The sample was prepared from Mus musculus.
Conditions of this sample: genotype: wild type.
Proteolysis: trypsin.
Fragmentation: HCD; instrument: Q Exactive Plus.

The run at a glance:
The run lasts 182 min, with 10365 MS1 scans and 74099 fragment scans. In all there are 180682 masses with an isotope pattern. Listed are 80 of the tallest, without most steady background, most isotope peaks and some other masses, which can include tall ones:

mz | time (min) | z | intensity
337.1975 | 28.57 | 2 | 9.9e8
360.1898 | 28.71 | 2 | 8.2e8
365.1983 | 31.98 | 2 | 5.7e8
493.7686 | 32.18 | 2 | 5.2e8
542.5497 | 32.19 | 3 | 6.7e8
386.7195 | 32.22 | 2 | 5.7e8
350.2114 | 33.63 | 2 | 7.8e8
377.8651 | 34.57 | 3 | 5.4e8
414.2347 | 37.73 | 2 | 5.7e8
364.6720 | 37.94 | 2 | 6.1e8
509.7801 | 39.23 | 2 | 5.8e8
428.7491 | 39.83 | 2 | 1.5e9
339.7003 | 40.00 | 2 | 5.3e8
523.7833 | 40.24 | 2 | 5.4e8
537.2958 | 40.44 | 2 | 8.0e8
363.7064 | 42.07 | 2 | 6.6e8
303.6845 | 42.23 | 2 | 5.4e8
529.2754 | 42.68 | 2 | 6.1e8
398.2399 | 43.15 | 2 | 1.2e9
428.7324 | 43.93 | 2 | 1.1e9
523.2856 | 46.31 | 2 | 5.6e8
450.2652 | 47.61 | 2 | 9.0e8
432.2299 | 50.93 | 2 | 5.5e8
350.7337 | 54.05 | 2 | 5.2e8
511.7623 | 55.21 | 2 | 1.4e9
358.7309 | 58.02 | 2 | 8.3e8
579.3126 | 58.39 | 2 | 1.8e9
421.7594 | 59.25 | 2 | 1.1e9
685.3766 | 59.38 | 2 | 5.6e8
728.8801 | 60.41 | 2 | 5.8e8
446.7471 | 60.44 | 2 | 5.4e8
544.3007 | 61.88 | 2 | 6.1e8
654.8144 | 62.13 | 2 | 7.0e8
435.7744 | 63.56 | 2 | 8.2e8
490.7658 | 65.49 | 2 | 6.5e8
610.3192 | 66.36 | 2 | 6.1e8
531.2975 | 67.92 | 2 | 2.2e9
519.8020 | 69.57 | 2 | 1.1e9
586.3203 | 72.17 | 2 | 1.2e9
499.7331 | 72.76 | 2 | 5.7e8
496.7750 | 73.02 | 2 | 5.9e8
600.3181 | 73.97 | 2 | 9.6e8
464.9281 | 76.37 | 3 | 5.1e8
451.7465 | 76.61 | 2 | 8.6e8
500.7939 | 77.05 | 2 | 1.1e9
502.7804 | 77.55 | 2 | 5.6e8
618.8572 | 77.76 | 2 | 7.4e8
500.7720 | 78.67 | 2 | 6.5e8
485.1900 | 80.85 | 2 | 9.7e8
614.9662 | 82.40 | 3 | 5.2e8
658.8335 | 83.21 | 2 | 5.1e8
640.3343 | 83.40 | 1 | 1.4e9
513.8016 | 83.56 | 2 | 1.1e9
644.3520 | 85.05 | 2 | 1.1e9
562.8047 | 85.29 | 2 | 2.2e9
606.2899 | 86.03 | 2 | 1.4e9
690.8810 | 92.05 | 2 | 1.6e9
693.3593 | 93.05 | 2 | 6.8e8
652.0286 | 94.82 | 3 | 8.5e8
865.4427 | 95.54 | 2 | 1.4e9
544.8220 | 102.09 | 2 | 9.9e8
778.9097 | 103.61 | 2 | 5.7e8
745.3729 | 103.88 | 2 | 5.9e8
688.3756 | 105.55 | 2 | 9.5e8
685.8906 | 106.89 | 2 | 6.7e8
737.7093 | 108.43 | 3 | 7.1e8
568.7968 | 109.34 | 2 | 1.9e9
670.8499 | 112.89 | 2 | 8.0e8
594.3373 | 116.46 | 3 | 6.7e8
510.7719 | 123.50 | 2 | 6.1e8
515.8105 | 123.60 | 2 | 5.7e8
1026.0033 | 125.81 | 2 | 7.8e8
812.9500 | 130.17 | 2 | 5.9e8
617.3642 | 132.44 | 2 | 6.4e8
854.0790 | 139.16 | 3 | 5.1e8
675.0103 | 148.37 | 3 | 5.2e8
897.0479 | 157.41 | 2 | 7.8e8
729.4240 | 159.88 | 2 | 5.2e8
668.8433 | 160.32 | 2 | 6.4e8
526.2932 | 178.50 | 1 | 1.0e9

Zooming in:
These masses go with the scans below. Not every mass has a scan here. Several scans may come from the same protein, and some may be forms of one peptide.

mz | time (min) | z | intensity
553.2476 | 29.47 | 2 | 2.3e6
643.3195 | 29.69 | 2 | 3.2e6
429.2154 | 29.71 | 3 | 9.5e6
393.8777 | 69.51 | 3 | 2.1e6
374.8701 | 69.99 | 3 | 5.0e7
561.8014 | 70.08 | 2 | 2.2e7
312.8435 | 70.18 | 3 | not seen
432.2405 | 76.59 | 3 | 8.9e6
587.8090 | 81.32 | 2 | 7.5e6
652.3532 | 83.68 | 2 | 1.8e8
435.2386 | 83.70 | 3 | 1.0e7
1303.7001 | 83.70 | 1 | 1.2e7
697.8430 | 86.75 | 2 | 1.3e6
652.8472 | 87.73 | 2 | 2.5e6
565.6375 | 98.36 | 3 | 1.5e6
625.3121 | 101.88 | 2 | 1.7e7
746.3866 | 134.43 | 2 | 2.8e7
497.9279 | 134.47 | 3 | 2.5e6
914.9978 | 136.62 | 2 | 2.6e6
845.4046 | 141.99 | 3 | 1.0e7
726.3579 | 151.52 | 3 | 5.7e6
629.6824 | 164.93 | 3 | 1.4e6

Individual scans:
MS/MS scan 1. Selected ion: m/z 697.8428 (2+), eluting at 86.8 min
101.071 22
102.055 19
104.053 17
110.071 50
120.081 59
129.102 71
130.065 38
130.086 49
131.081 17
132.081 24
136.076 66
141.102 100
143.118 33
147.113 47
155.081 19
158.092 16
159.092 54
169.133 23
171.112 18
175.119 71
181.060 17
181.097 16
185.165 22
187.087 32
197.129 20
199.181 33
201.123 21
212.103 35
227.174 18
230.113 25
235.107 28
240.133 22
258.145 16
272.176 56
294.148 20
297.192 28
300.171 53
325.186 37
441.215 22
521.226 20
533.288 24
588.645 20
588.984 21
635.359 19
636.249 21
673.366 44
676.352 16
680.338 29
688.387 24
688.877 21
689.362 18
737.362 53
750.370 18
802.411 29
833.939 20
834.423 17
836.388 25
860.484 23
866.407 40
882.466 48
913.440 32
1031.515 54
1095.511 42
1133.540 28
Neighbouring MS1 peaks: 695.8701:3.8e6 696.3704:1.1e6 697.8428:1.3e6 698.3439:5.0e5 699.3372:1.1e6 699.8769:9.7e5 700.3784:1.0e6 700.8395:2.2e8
What it could be:
* LWTQEGPAAFM[Oxidation]K [secure]
Protein: Mitochondrial glutamate carrier 2 (Slc25a18, Q9DB41)
Annotation:
imm. Q 101.071
imm. E 102.055
imm. M 104.053
imm. F 120.081
y1-H2O+ 129.102
y1-NH3+ 130.086
y1+ 147.113
imm. W 159.092
internal-PAA 240.133
a2+ 272.176
y2+ 294.148
b2+ 300.171
y3+ 441.215
y7-CH4SO+ 673.366
y6+ 680.338
y7+ 737.362
y8-CH4SO+ 802.411
y8+ 866.407
y10-CH4SO+ 1031.515
y10+ 1095.511

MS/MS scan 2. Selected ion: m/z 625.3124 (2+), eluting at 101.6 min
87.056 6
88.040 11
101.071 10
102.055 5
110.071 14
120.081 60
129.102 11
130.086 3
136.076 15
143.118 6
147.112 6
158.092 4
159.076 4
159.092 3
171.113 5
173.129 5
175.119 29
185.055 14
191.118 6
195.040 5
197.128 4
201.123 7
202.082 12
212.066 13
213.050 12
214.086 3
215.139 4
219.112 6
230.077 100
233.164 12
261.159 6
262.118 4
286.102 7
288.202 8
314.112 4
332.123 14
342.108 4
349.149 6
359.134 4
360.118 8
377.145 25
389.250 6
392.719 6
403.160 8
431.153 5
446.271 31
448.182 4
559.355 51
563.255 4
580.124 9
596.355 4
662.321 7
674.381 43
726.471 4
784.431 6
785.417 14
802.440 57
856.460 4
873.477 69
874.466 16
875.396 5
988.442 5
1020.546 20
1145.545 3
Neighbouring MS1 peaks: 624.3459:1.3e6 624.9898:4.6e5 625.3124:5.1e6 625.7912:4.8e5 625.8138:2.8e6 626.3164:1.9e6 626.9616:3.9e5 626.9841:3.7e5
What it could be:
* DNFAQDLGTLR [secure]
Protein: Glial fibrillary acidic protein (Gfap, P03995)
Annotation:
imm. N 87.056
a1+ 88.040
imm. Q 101.071
imm. F 120.081
internal-LG-CO 143.118
y1-NH3+ 158.092
internal-GT 159.076
internal-LG 171.113
y1+ 175.119
internal-FA-CO 191.118
internal-TL-H2O 197.128
a2+ 202.082
b2-H2O+ 212.066
b2-NH3+ 213.050
internal-TL 215.139
internal-FA 219.112
b2+ 230.077
internal-NF 262.118
y2+ 288.202
a3+ 349.149
b3-H2O+ 359.134
b3-NH3+ 360.118
b3+ 377.145
y3+ 389.250
y7-H2O++ 392.719
b4-NH3+ 431.153
y4+ 446.271
b4+ 448.182
y5+ 559.355
y6+ 674.381
y7-H2O+ 784.431
y7-NH3+ 785.417
y7+ 802.440
y8+ 873.477
y9+ 1020.546

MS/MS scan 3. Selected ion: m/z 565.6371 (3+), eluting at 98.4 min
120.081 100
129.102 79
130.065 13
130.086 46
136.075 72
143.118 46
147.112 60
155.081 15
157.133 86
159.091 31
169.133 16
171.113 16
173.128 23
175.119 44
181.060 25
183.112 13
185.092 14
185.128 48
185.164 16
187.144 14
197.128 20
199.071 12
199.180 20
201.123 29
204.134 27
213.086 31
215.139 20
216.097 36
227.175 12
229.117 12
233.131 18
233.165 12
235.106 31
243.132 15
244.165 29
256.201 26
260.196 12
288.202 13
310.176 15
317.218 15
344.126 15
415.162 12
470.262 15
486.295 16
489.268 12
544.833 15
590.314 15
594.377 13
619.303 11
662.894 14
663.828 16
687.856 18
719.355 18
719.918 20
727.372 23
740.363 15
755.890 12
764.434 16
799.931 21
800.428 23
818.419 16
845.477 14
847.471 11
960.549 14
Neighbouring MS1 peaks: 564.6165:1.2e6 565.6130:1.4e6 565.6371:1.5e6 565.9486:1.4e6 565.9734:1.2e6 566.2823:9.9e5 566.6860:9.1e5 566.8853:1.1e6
What it could be:
* ALAILEEHVTDENLK [probable]
Protein: Oxidoreductase-like domain-containing protein 1 (Oxld1, Q9CR10)
Annotation:
y1-H2O+ 129.102
y1-NH3+ 130.086
y1+ 147.112
a2+ 157.133
b2+ 185.128
y2+ 260.196
y11++ 663.828
y6+ 719.355
y13++ 755.890
y7+ 818.419

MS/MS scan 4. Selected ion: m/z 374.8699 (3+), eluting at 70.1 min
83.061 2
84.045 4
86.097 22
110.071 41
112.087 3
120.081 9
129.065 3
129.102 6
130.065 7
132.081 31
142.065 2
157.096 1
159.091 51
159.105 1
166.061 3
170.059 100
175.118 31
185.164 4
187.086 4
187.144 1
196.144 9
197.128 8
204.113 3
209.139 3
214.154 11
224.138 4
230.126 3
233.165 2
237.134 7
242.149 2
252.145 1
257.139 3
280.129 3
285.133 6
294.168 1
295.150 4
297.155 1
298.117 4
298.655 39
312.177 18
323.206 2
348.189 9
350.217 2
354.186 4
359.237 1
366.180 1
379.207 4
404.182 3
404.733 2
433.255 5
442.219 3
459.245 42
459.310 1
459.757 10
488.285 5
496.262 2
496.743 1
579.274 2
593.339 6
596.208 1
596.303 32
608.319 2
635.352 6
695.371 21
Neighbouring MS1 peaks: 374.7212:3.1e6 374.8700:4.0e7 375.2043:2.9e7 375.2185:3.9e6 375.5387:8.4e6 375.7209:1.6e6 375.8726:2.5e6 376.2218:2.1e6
What it could be:
* WQIVHFHR [secure]
Protein: Calcium/calmodulin-dependent protein kinase type II subunit alpha (Camk2a, P11798)
Annotation:
imm. Q-NH3 84.045
imm. L/I 86.097
imm. H 110.071
imm. R-NH3 112.087
imm. F 120.081
imm. W 159.091
y1+ 175.118
internal-VH-CO 209.139
internal-QI-CO 214.154
y3++ 230.126
internal-VH 237.134
internal-QI 242.149
internal-HF-CO 257.139
internal-HF 285.133
y2-H2O+ 294.168
y2-NH3+ 295.150
b2-NH3+ 298.117
y4++ 298.655
y2+ 312.177
y5++ 348.189
internal-IVH 350.217
y6++ 404.733
y3-NH3+ 442.219
y3+ 459.245
y4-NH3+ 579.274
y4+ 596.303
y5+ 695.371

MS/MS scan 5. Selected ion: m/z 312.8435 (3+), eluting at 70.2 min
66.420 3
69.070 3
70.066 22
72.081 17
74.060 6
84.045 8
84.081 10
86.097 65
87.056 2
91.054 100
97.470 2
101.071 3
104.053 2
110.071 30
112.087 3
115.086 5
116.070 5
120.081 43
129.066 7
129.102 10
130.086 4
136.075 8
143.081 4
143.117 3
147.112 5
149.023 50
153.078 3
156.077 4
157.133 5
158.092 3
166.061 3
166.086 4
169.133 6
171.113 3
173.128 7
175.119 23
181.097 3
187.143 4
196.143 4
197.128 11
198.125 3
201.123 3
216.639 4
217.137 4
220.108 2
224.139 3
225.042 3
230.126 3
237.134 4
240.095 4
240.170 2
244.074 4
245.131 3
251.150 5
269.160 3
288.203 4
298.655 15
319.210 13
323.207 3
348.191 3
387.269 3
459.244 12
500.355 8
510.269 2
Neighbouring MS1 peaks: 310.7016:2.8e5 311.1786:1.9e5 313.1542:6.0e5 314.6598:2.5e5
What it could be:
* QIVHFHR [uncertain]
Protein: Calcium/calmodulin-dependent protein kinase type II subunit alpha (Camk2a, P11798), if the peptide is right
Annotation:
imm. V 72.081
imm. Q-NH3 84.045
imm. L/I 86.097
a1+ 101.071
imm. H 110.071
imm. R-NH3 112.087
imm. F 120.081
y1-NH3+ 158.092
y1+ 175.119
b2-H2O+ 224.139
y3++ 230.126
y4++ 298.655
b3-H2O+ 323.207
y5++ 348.191
y3+ 459.244

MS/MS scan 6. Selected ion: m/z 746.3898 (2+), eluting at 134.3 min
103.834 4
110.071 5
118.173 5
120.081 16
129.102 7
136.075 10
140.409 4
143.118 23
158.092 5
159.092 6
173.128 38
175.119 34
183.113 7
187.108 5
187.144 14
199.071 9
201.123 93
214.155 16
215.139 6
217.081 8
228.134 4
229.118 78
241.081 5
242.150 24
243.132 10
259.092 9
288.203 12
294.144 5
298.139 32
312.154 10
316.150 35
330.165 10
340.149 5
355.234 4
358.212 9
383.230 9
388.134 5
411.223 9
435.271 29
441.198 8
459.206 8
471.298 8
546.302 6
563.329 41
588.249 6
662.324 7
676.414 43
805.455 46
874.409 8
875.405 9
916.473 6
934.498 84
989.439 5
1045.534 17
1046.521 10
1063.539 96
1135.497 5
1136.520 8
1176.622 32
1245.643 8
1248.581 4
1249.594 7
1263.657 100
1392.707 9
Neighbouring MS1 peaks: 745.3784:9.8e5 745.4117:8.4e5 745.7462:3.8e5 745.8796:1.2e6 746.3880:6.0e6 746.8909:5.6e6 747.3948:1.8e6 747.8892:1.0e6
What it could be:
* VESLEEEIQFLR [secure]
Protein: Glial fibrillary acidic protein (Gfap, P03995)
Annotation:
imm. F 120.081
y1-NH3+ 158.092
y1+ 175.119
internal-ES-H2O 199.071
a2+ 201.123
internal-IQ-CO 214.155
internal-LE-CO 215.139
internal-ES 217.081
b2+ 229.118
internal-EE-H2O 241.081
internal-IQ 242.150
internal-LE 243.132
internal-EE 259.092
y2+ 288.203
b3-H2O+ 298.139
internal-ESL-H2O 312.154
b3+ 316.150
internal-ESL 330.165
internal-EEE 388.134
b4-H2O+ 411.223
y3+ 435.271
internal-ESLE 459.206
y4-NH3+ 546.302
y4+ 563.329
y5+ 676.414
y6+ 805.455
y7+ 934.498
y8-H2O+ 1045.534
y8-NH3+ 1046.521
y8+ 1063.539
y9+ 1176.622
y10-H2O+ 1245.643
y10+ 1263.657
y11+ 1392.707

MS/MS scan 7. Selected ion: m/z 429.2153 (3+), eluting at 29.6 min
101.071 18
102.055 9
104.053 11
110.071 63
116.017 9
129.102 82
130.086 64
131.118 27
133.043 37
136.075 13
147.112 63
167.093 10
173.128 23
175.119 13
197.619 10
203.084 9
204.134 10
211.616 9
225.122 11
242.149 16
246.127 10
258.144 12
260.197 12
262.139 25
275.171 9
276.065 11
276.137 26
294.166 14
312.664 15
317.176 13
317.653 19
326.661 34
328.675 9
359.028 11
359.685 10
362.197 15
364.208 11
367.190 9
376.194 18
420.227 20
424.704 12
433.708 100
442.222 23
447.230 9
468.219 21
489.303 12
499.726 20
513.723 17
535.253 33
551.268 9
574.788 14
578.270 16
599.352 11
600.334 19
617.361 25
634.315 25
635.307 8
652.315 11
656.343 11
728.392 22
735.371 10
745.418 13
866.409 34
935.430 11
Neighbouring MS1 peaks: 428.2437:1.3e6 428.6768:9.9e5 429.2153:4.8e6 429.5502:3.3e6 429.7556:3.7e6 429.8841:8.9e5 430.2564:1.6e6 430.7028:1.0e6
What it could be:
* HRQETVDC[Carbamidomethyl]LK [secure]
Protein: Calcium/calmodulin-dependent protein kinase type II subunit alpha (Camk2a, P11798) (or a close relative)
Annotation:
imm. Q 101.071
imm. E 102.055
imm. H 110.071
y1-H2O+ 129.102
y1-NH3+ 130.086
imm. C(cam) 133.043
y1+ 147.112
b3++ 211.616
y2+ 260.197
internal-DC[Carbamidomethyl] 276.065
b4++ 276.137
b2+ 294.166
b5-H2O++ 317.653
b5++ 326.661
b6-H2O++ 367.190
b6++ 376.194
y3+ 420.227
b7-H2O++ 424.704
b7++ 433.708
b8++ 513.723
y4+ 535.253
b4+ 551.268
y9++ 574.788
y5+ 634.315
b5+ 652.315
y6+ 735.371
b7+ 866.409

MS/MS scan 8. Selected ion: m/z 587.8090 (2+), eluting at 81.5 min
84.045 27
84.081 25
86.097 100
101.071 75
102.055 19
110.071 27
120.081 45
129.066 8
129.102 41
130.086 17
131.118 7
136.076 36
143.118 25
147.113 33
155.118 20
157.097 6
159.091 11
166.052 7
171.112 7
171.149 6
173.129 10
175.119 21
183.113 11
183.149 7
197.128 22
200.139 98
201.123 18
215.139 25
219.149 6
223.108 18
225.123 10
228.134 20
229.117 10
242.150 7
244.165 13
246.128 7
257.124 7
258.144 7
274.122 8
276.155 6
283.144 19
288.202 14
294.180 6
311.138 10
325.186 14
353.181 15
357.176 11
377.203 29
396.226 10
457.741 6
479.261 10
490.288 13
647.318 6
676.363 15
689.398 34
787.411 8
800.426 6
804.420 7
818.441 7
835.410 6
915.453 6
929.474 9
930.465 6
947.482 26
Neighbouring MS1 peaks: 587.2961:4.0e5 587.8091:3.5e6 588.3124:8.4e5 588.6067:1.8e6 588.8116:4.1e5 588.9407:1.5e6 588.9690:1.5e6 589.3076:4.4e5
What it could be:
* [Carbamidomethyl]-AVEEPLNAFK [favoured]
Protein: Leukocyte surface antigen CD47 (Cd47, A0A2R8W6P0), if the peptide is right
Annotation:
imm. E-H2O 84.045
imm. K-NH3 84.081
imm. L/I 86.097
a1+ 101.071
imm. E 102.055
imm. F 120.081
b1+ 129.066
y1-H2O+ 129.102
y1-NH3+ 130.086
y1+ 147.113
a2+ 200.139
internal-VE-CO 201.123
b2+ 228.134
internal-VE 229.117
y2+ 294.180
internal-PLN 325.186
b3+ 357.176
internal-PLNA 396.226
y4+ 479.261
y6+ 689.398
y7-H2O+ 800.426
y7+ 818.441
y8-H2O+ 929.474
y8+ 947.482

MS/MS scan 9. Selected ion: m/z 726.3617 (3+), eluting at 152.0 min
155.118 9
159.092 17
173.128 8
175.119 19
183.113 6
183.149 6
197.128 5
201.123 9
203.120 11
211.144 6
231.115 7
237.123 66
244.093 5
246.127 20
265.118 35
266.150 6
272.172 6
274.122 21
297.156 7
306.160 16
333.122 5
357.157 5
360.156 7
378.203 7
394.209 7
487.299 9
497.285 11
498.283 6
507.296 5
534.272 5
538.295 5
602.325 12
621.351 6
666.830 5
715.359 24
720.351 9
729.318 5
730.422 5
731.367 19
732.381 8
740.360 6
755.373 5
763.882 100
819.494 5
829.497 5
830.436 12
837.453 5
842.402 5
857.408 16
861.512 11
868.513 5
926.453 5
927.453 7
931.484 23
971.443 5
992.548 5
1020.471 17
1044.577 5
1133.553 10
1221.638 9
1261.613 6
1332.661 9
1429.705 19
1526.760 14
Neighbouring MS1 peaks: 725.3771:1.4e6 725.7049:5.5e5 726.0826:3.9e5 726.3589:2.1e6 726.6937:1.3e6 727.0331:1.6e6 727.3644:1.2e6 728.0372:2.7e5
What it could be:
* TYIC[Carbamidomethyl]LPPAQLYHWVEMR [secure]
Protein: Optic atrophy 3 protein homolog (Opa3, Q505D7)
Annotation:
imm. W 159.092
y1+ 175.119
internal-LP-CO 183.149
internal-LP 211.144
a2+ 237.123
internal-IC[Carbamidomethyl]-CO 246.127
b2+ 265.118
internal-PPA 266.150
internal-IC[Carbamidomethyl] 274.122
internal-PAQ 297.156
y2+ 306.160
internal-VEM 360.156
b3+ 378.203
internal-PPAQ 394.209
internal-PPAQL 507.296
y4+ 534.272
y10++ 666.830
y11++ 715.359
y5+ 720.351
y12-NH3++ 755.373
y12++ 763.882
y6+ 857.408
b15-H2O++ 927.453
y7+ 1020.471
y8+ 1133.553
y9+ 1261.613
y10+ 1332.661
y11+ 1429.705
y12+ 1526.760

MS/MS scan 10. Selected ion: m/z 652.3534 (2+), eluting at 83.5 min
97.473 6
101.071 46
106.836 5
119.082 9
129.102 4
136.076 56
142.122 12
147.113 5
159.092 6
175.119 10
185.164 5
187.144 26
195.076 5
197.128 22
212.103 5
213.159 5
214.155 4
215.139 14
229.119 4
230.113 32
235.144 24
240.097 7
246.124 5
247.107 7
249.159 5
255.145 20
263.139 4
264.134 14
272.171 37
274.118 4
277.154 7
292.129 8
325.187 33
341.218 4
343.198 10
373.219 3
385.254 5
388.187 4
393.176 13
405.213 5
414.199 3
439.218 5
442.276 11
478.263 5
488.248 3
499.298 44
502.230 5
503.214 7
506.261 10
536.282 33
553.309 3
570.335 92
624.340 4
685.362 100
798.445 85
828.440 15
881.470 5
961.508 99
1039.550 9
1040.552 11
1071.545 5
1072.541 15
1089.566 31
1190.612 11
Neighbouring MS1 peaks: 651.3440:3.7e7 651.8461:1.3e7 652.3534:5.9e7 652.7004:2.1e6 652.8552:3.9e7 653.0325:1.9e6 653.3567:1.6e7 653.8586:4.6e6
What it could be:
* ITQYLDAGGIPR [secure]
Protein: Calcium/calmodulin-dependent protein kinase type II subunit alpha (Camk2a, P11798)
Annotation:
imm. Q 101.071
imm. Y 136.076
y1+ 175.119
a2+ 187.144
b2-H2O+ 197.128
internal-TQ-H2O 212.103
b2+ 215.139
internal-LD 229.119
internal-TQ 230.113
y2-NH3+ 255.145
internal-QY-CO 264.134
y2+ 272.171
y6-NH3++ 277.154
internal-QY 292.129
b3-H2O+ 325.187
b3+ 343.198
y3+ 385.254
internal-TQY 393.176
internal-QYL 405.213
y4+ 442.276
a4+ 478.263
b4-H2O+ 488.248
y5+ 499.298
b4+ 506.261
y10-H2O++ 536.282
y6-NH3+ 553.309
y6+ 570.335
y7+ 685.362
y8+ 798.445
y9+ 961.508
y10-NH3+ 1072.541
y10+ 1089.566
y11+ 1190.612

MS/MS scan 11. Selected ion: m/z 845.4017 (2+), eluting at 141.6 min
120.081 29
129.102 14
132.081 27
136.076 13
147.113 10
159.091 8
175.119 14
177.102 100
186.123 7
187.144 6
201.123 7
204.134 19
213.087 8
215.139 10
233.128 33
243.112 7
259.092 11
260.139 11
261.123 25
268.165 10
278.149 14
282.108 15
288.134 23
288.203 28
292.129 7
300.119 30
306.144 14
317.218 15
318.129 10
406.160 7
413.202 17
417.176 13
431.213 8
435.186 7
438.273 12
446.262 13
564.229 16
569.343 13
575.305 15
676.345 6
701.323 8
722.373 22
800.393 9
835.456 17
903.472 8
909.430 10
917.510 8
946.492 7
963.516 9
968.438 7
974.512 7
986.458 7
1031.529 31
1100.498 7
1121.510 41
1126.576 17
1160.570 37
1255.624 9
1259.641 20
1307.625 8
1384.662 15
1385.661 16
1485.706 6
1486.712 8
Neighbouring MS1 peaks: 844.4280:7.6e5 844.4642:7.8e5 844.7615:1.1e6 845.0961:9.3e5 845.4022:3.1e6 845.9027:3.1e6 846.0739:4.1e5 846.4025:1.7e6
What it could be:
* [Carbamidomethyl]-FTEEYQLFEELGK [probable]
Protein: Calcium/calmodulin-dependent protein kinase type II subunit alpha (Camk2a, P11798)
Annotation:
imm. F 120.081
y1-H2O+ 129.102
imm. Y 136.076
y1+ 147.113
a1+ 177.102
y2-H2O+ 186.123
y2+ 204.134
internal-EE 259.092
a2+ 278.149
b2-H2O+ 288.134
internal-YQ 292.129
b2+ 306.144
y3+ 317.218
internal-FEE 406.160
b3-H2O+ 417.176
b3+ 435.186
y4+ 446.262
b4+ 564.229
y5+ 575.305
y6+ 722.373
y7+ 835.456
y8-NH3+ 946.492
y8+ 963.516
b7+ 968.438
y9+ 1126.576
y10+ 1255.624
y11+ 1384.662
y11+ M+1 1385.661
y12+ 1485.706
y12+ M+1 1486.712

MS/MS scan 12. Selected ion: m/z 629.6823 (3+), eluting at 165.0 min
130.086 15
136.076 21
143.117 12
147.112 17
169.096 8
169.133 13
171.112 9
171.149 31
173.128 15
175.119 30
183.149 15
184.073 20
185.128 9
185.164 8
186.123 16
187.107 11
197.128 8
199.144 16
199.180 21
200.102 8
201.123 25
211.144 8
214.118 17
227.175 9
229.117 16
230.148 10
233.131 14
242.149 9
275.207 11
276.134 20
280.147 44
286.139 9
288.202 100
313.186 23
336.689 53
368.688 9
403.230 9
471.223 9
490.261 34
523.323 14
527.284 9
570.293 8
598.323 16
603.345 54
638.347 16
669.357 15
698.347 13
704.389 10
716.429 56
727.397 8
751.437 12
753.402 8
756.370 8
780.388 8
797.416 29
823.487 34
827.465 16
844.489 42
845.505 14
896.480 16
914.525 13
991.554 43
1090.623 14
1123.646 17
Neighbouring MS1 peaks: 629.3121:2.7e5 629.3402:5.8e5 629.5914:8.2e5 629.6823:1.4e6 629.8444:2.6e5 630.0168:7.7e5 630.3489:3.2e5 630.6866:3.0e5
What it could be:
* VVNVDAAQVFQLLSDLR [secure]
Protein: Acyl-coenzyme A thioesterase 11 (Acot11, Q8VHQ9)
Annotation:
a2+ 171.149
internal-LS-CO 173.128
y1+ 175.119
internal-VN-CO 186.123
b2+ 199.144
internal-LL-CO 199.180
internal-AQ 200.102
internal-LS 201.123
internal-VN 214.118
internal-LL 227.175
internal-DL 229.117
internal-QL 242.149
internal-FQ 276.134
internal-VDA 286.139
y2+ 288.202
b3+ 313.186
y3+ 403.230
y4+ 490.261
b5+ 527.284
b6+ 598.323
y5+ 603.345
b7+ 669.357
y6+ 716.429
b8-NH3+ 780.388
b8+ 797.416
y7-NH3+ 827.465
y7+ 844.489
b9+ 896.480
y8+ 991.554
y9+ 1090.623

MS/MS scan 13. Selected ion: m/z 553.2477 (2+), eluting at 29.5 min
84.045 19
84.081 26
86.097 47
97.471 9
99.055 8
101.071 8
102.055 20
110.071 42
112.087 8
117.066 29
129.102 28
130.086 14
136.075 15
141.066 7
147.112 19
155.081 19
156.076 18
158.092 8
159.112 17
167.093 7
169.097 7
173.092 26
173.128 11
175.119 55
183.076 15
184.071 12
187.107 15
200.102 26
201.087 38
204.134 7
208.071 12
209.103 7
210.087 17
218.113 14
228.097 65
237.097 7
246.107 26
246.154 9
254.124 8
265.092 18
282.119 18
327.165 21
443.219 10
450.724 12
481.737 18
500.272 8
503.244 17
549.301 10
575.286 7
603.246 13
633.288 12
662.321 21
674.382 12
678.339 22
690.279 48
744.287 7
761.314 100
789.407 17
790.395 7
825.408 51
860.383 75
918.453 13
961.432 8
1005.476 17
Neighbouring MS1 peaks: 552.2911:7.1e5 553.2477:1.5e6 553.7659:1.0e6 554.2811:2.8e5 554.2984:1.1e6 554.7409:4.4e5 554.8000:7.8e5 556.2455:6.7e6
What it could be:
* [Carbamidomethyl]-STVASC[Carbamidomethyl]MHR [probable]
Protein: Calcium/calmodulin-dependent protein kinase type II subunit alpha (Camk2a, P11798)
Annotation:
imm. H 110.071
imm. R-NH3 112.087
a1+ 117.066
y1-NH3+ 158.092
y1+ 175.119
a2+ 218.113
b2-H2O+ 228.097
b2+ 246.107
b3-H2O+ 327.165
y3+ 443.219
b5+ 503.244
y4+ 603.246
y5+ 690.279
y6-NH3+ 744.287
y6+ 761.314
y7+ 860.383
y8+ 961.432

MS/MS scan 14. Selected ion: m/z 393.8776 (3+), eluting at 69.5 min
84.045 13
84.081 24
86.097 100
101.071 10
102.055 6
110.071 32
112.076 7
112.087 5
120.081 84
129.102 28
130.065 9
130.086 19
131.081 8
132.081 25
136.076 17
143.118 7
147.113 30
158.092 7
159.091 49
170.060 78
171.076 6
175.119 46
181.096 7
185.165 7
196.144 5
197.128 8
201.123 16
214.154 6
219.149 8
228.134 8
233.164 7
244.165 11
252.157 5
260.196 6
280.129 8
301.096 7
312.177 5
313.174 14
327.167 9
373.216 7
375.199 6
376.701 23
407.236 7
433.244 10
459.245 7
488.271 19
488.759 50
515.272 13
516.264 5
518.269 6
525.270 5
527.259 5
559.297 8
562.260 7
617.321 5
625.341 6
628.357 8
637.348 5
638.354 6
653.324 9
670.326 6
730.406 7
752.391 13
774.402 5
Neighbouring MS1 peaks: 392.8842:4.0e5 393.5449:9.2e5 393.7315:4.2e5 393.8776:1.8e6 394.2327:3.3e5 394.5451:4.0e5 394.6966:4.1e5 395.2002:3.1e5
Compared with scan 4, the neutral mass is about 57.02 Da heavier. Recurring here: scan 4's y1+, y2+ and y3+. Shifted by that mass, divided by the ion's charge: that scan's y4+ to 653.324, y4++ to 327.167, y5+ to 752.391, y5++ to 376.701, y6++ to 433.244.
What it could be:
* WQIVH[Carbamidomethyl]FHR [favoured]
Protein: Calcium/calmodulin-dependent protein kinase type II subunit alpha (Camk2a, P11798), if the peptide is right
Annotation:
imm. Q-NH3 84.045
imm. L/I 86.097
imm. Q 101.071
imm. H 110.071
imm. R-NH3 112.087
imm. F 120.081
y1-NH3+ 158.092
imm. W 159.091
y1+ 175.119
y2+ 312.177
y4++ 327.167
y5++ 376.701
y6++ 433.244
y3+ 459.245
y7-NH3++ 488.759
y4+ 653.324
y5+ 752.391

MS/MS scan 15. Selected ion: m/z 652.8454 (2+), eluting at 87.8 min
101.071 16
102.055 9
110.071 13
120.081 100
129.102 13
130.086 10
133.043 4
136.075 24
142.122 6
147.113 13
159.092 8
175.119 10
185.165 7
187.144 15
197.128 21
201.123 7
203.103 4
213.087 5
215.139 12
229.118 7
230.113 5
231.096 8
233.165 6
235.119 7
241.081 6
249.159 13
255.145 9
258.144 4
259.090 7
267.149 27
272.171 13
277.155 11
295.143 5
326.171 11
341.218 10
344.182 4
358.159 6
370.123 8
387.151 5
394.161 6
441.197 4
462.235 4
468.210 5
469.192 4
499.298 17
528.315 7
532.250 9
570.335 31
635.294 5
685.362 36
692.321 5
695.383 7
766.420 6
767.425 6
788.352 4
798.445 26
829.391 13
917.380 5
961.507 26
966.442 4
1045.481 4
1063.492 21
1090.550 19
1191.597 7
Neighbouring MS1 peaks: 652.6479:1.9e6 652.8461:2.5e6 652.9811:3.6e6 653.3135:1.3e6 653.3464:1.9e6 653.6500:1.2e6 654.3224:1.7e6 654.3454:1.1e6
Relative to scan 10, the neutral mass is about 0.98 Da heavier. Shared peaks include that scan's b2+, y1+, y2+, y5+, y6+, y7+, y8+ and y9+. Shifted by that mass: scan 10's b3+ to 344.182, y10+ to 1090.550, y11+ to 1191.597.
What it could be:
* ITQ[Deamidated]YLDAGGIPR [secure]
Protein: Calcium/calmodulin-dependent protein kinase type II subunit alpha (Camk2a, P11798)
Annotation:
imm. Y 136.075
y1+ 175.119
a2+ 187.144
b2-H2O+ 197.128
b2+ 215.139
y2-NH3+ 255.145
y2+ 272.171
y6-NH3++ 277.155
b3-H2O+ 326.171
b3+ 344.182
internal-TQ[Deamidated]Y 394.161
y5+ 499.298
y6+ 570.335
y7+ 685.362
y8+ 798.445
y9+ 961.507
y10+ 1090.550
y11+ 1191.597

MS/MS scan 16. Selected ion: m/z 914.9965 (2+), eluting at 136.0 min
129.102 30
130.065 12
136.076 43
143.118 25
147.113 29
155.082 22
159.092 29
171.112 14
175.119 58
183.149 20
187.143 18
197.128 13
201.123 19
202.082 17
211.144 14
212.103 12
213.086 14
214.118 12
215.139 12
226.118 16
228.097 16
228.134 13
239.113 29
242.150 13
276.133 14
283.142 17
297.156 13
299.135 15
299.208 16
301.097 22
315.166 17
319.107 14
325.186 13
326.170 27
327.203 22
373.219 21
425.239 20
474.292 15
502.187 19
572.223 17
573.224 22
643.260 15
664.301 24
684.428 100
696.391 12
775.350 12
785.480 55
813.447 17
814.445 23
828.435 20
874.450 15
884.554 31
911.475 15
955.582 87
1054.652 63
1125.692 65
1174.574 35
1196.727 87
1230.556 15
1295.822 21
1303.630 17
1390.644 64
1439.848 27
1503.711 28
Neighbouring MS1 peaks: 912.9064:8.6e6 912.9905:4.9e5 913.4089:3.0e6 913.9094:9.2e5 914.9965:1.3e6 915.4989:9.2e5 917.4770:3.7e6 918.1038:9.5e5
What it could be:
* GC[Carbamidomethyl]TAGSVAAVAVTPLDVLK [secure]
Protein: Mitochondrial glutamate carrier 2 (Slc25a18, Q9DB41)
Annotation:
y1-H2O+ 129.102
y1+ 147.113
internal-VAA 242.150
b3-H2O+ 301.097
internal-AGSV 315.166
b3+ 319.107
internal-PLD 326.170
internal-PLDV 425.239
y4+ 474.292
y6+ 684.428
y7+ 785.480
y8+ 884.554
y9+ 955.582
y10+ 1054.652
y11+ 1125.692
y12+ 1196.727
y15+ 1439.848

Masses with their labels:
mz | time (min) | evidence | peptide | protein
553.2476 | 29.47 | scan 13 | [Carbamidomethyl]-STVASC[Carbamidomethyl]MHR | Camk2a
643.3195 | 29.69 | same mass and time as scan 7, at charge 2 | HRQETVDC[Carbamidomethyl]LK | Camk2a (or a close relative)
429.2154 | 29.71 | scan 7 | HRQETVDC[Carbamidomethyl]LK | Camk2a (or a close relative)
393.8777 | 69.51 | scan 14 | WQIVH[Carbamidomethyl]FHR (uncertain) | Camk2a, if the peptide is right
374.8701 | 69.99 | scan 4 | WQIVHFHR | Camk2a
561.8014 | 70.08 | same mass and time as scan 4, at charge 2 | WQIVHFHR | Camk2a
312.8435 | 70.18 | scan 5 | QIVHFHR (only a guess) | Camk2a, if the peptide is right
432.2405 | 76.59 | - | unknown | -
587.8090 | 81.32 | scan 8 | [Carbamidomethyl]-AVEEPLNAFK (uncertain) | Cd47, if the peptide is right
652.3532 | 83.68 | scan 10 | ITQYLDAGGIPR | Camk2a
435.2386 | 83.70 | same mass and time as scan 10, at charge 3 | ITQYLDAGGIPR | Camk2a
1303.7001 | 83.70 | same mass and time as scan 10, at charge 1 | ITQYLDAGGIPR | Camk2a
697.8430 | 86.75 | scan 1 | LWTQEGPAAFM[Oxidation]K | Slc25a18
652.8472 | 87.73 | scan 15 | ITQ[Deamidated]YLDAGGIPR | Camk2a
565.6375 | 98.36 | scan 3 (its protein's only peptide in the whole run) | ALAILEEHVTDENLK | Oxld1 (rests on one peptide)
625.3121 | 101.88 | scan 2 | DNFAQDLGTLR | Gfap
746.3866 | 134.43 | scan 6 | VESLEEEIQFLR | Gfap
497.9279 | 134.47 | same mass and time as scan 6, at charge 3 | VESLEEEIQFLR | Gfap
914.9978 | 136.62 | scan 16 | GC[Carbamidomethyl]TAGSVAAVAVTPLDVLK | Slc25a18
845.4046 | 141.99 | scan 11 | [Carbamidomethyl]-FTEEYQLFEELGK | Camk2a
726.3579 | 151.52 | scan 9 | TYIC[Carbamidomethyl]LPPAQLYHWVEMR | Opa3
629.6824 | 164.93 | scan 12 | VVNVDAAQVFQLLSDLR | Acot11

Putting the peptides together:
- Scans 1 and 16: 2 peptides of Mitochondrial glutamate carrier 2 (Slc25a18, Q9DB41). These scans cover residues 233-251 and 276-287 of its 320 residues.
- Scans 2 and 6: 2 peptides of Glial fibrillary acidic protein (Gfap, P03995). These scans cover residues 139-149 and 187-198 of its 430 residues.
- Scans 4, 7, 10, 11, 13 and 15: 5 peptides of Calcium/calmodulin-dependent protein kinase type II subunit alpha (Camk2a, P11798). These scans cover residues 9-21, 275-291, 434-445 and 462-469 of its 478 residues. 1 of the peptides could also come from a close relative. Scans 5 and 14 may belong here too.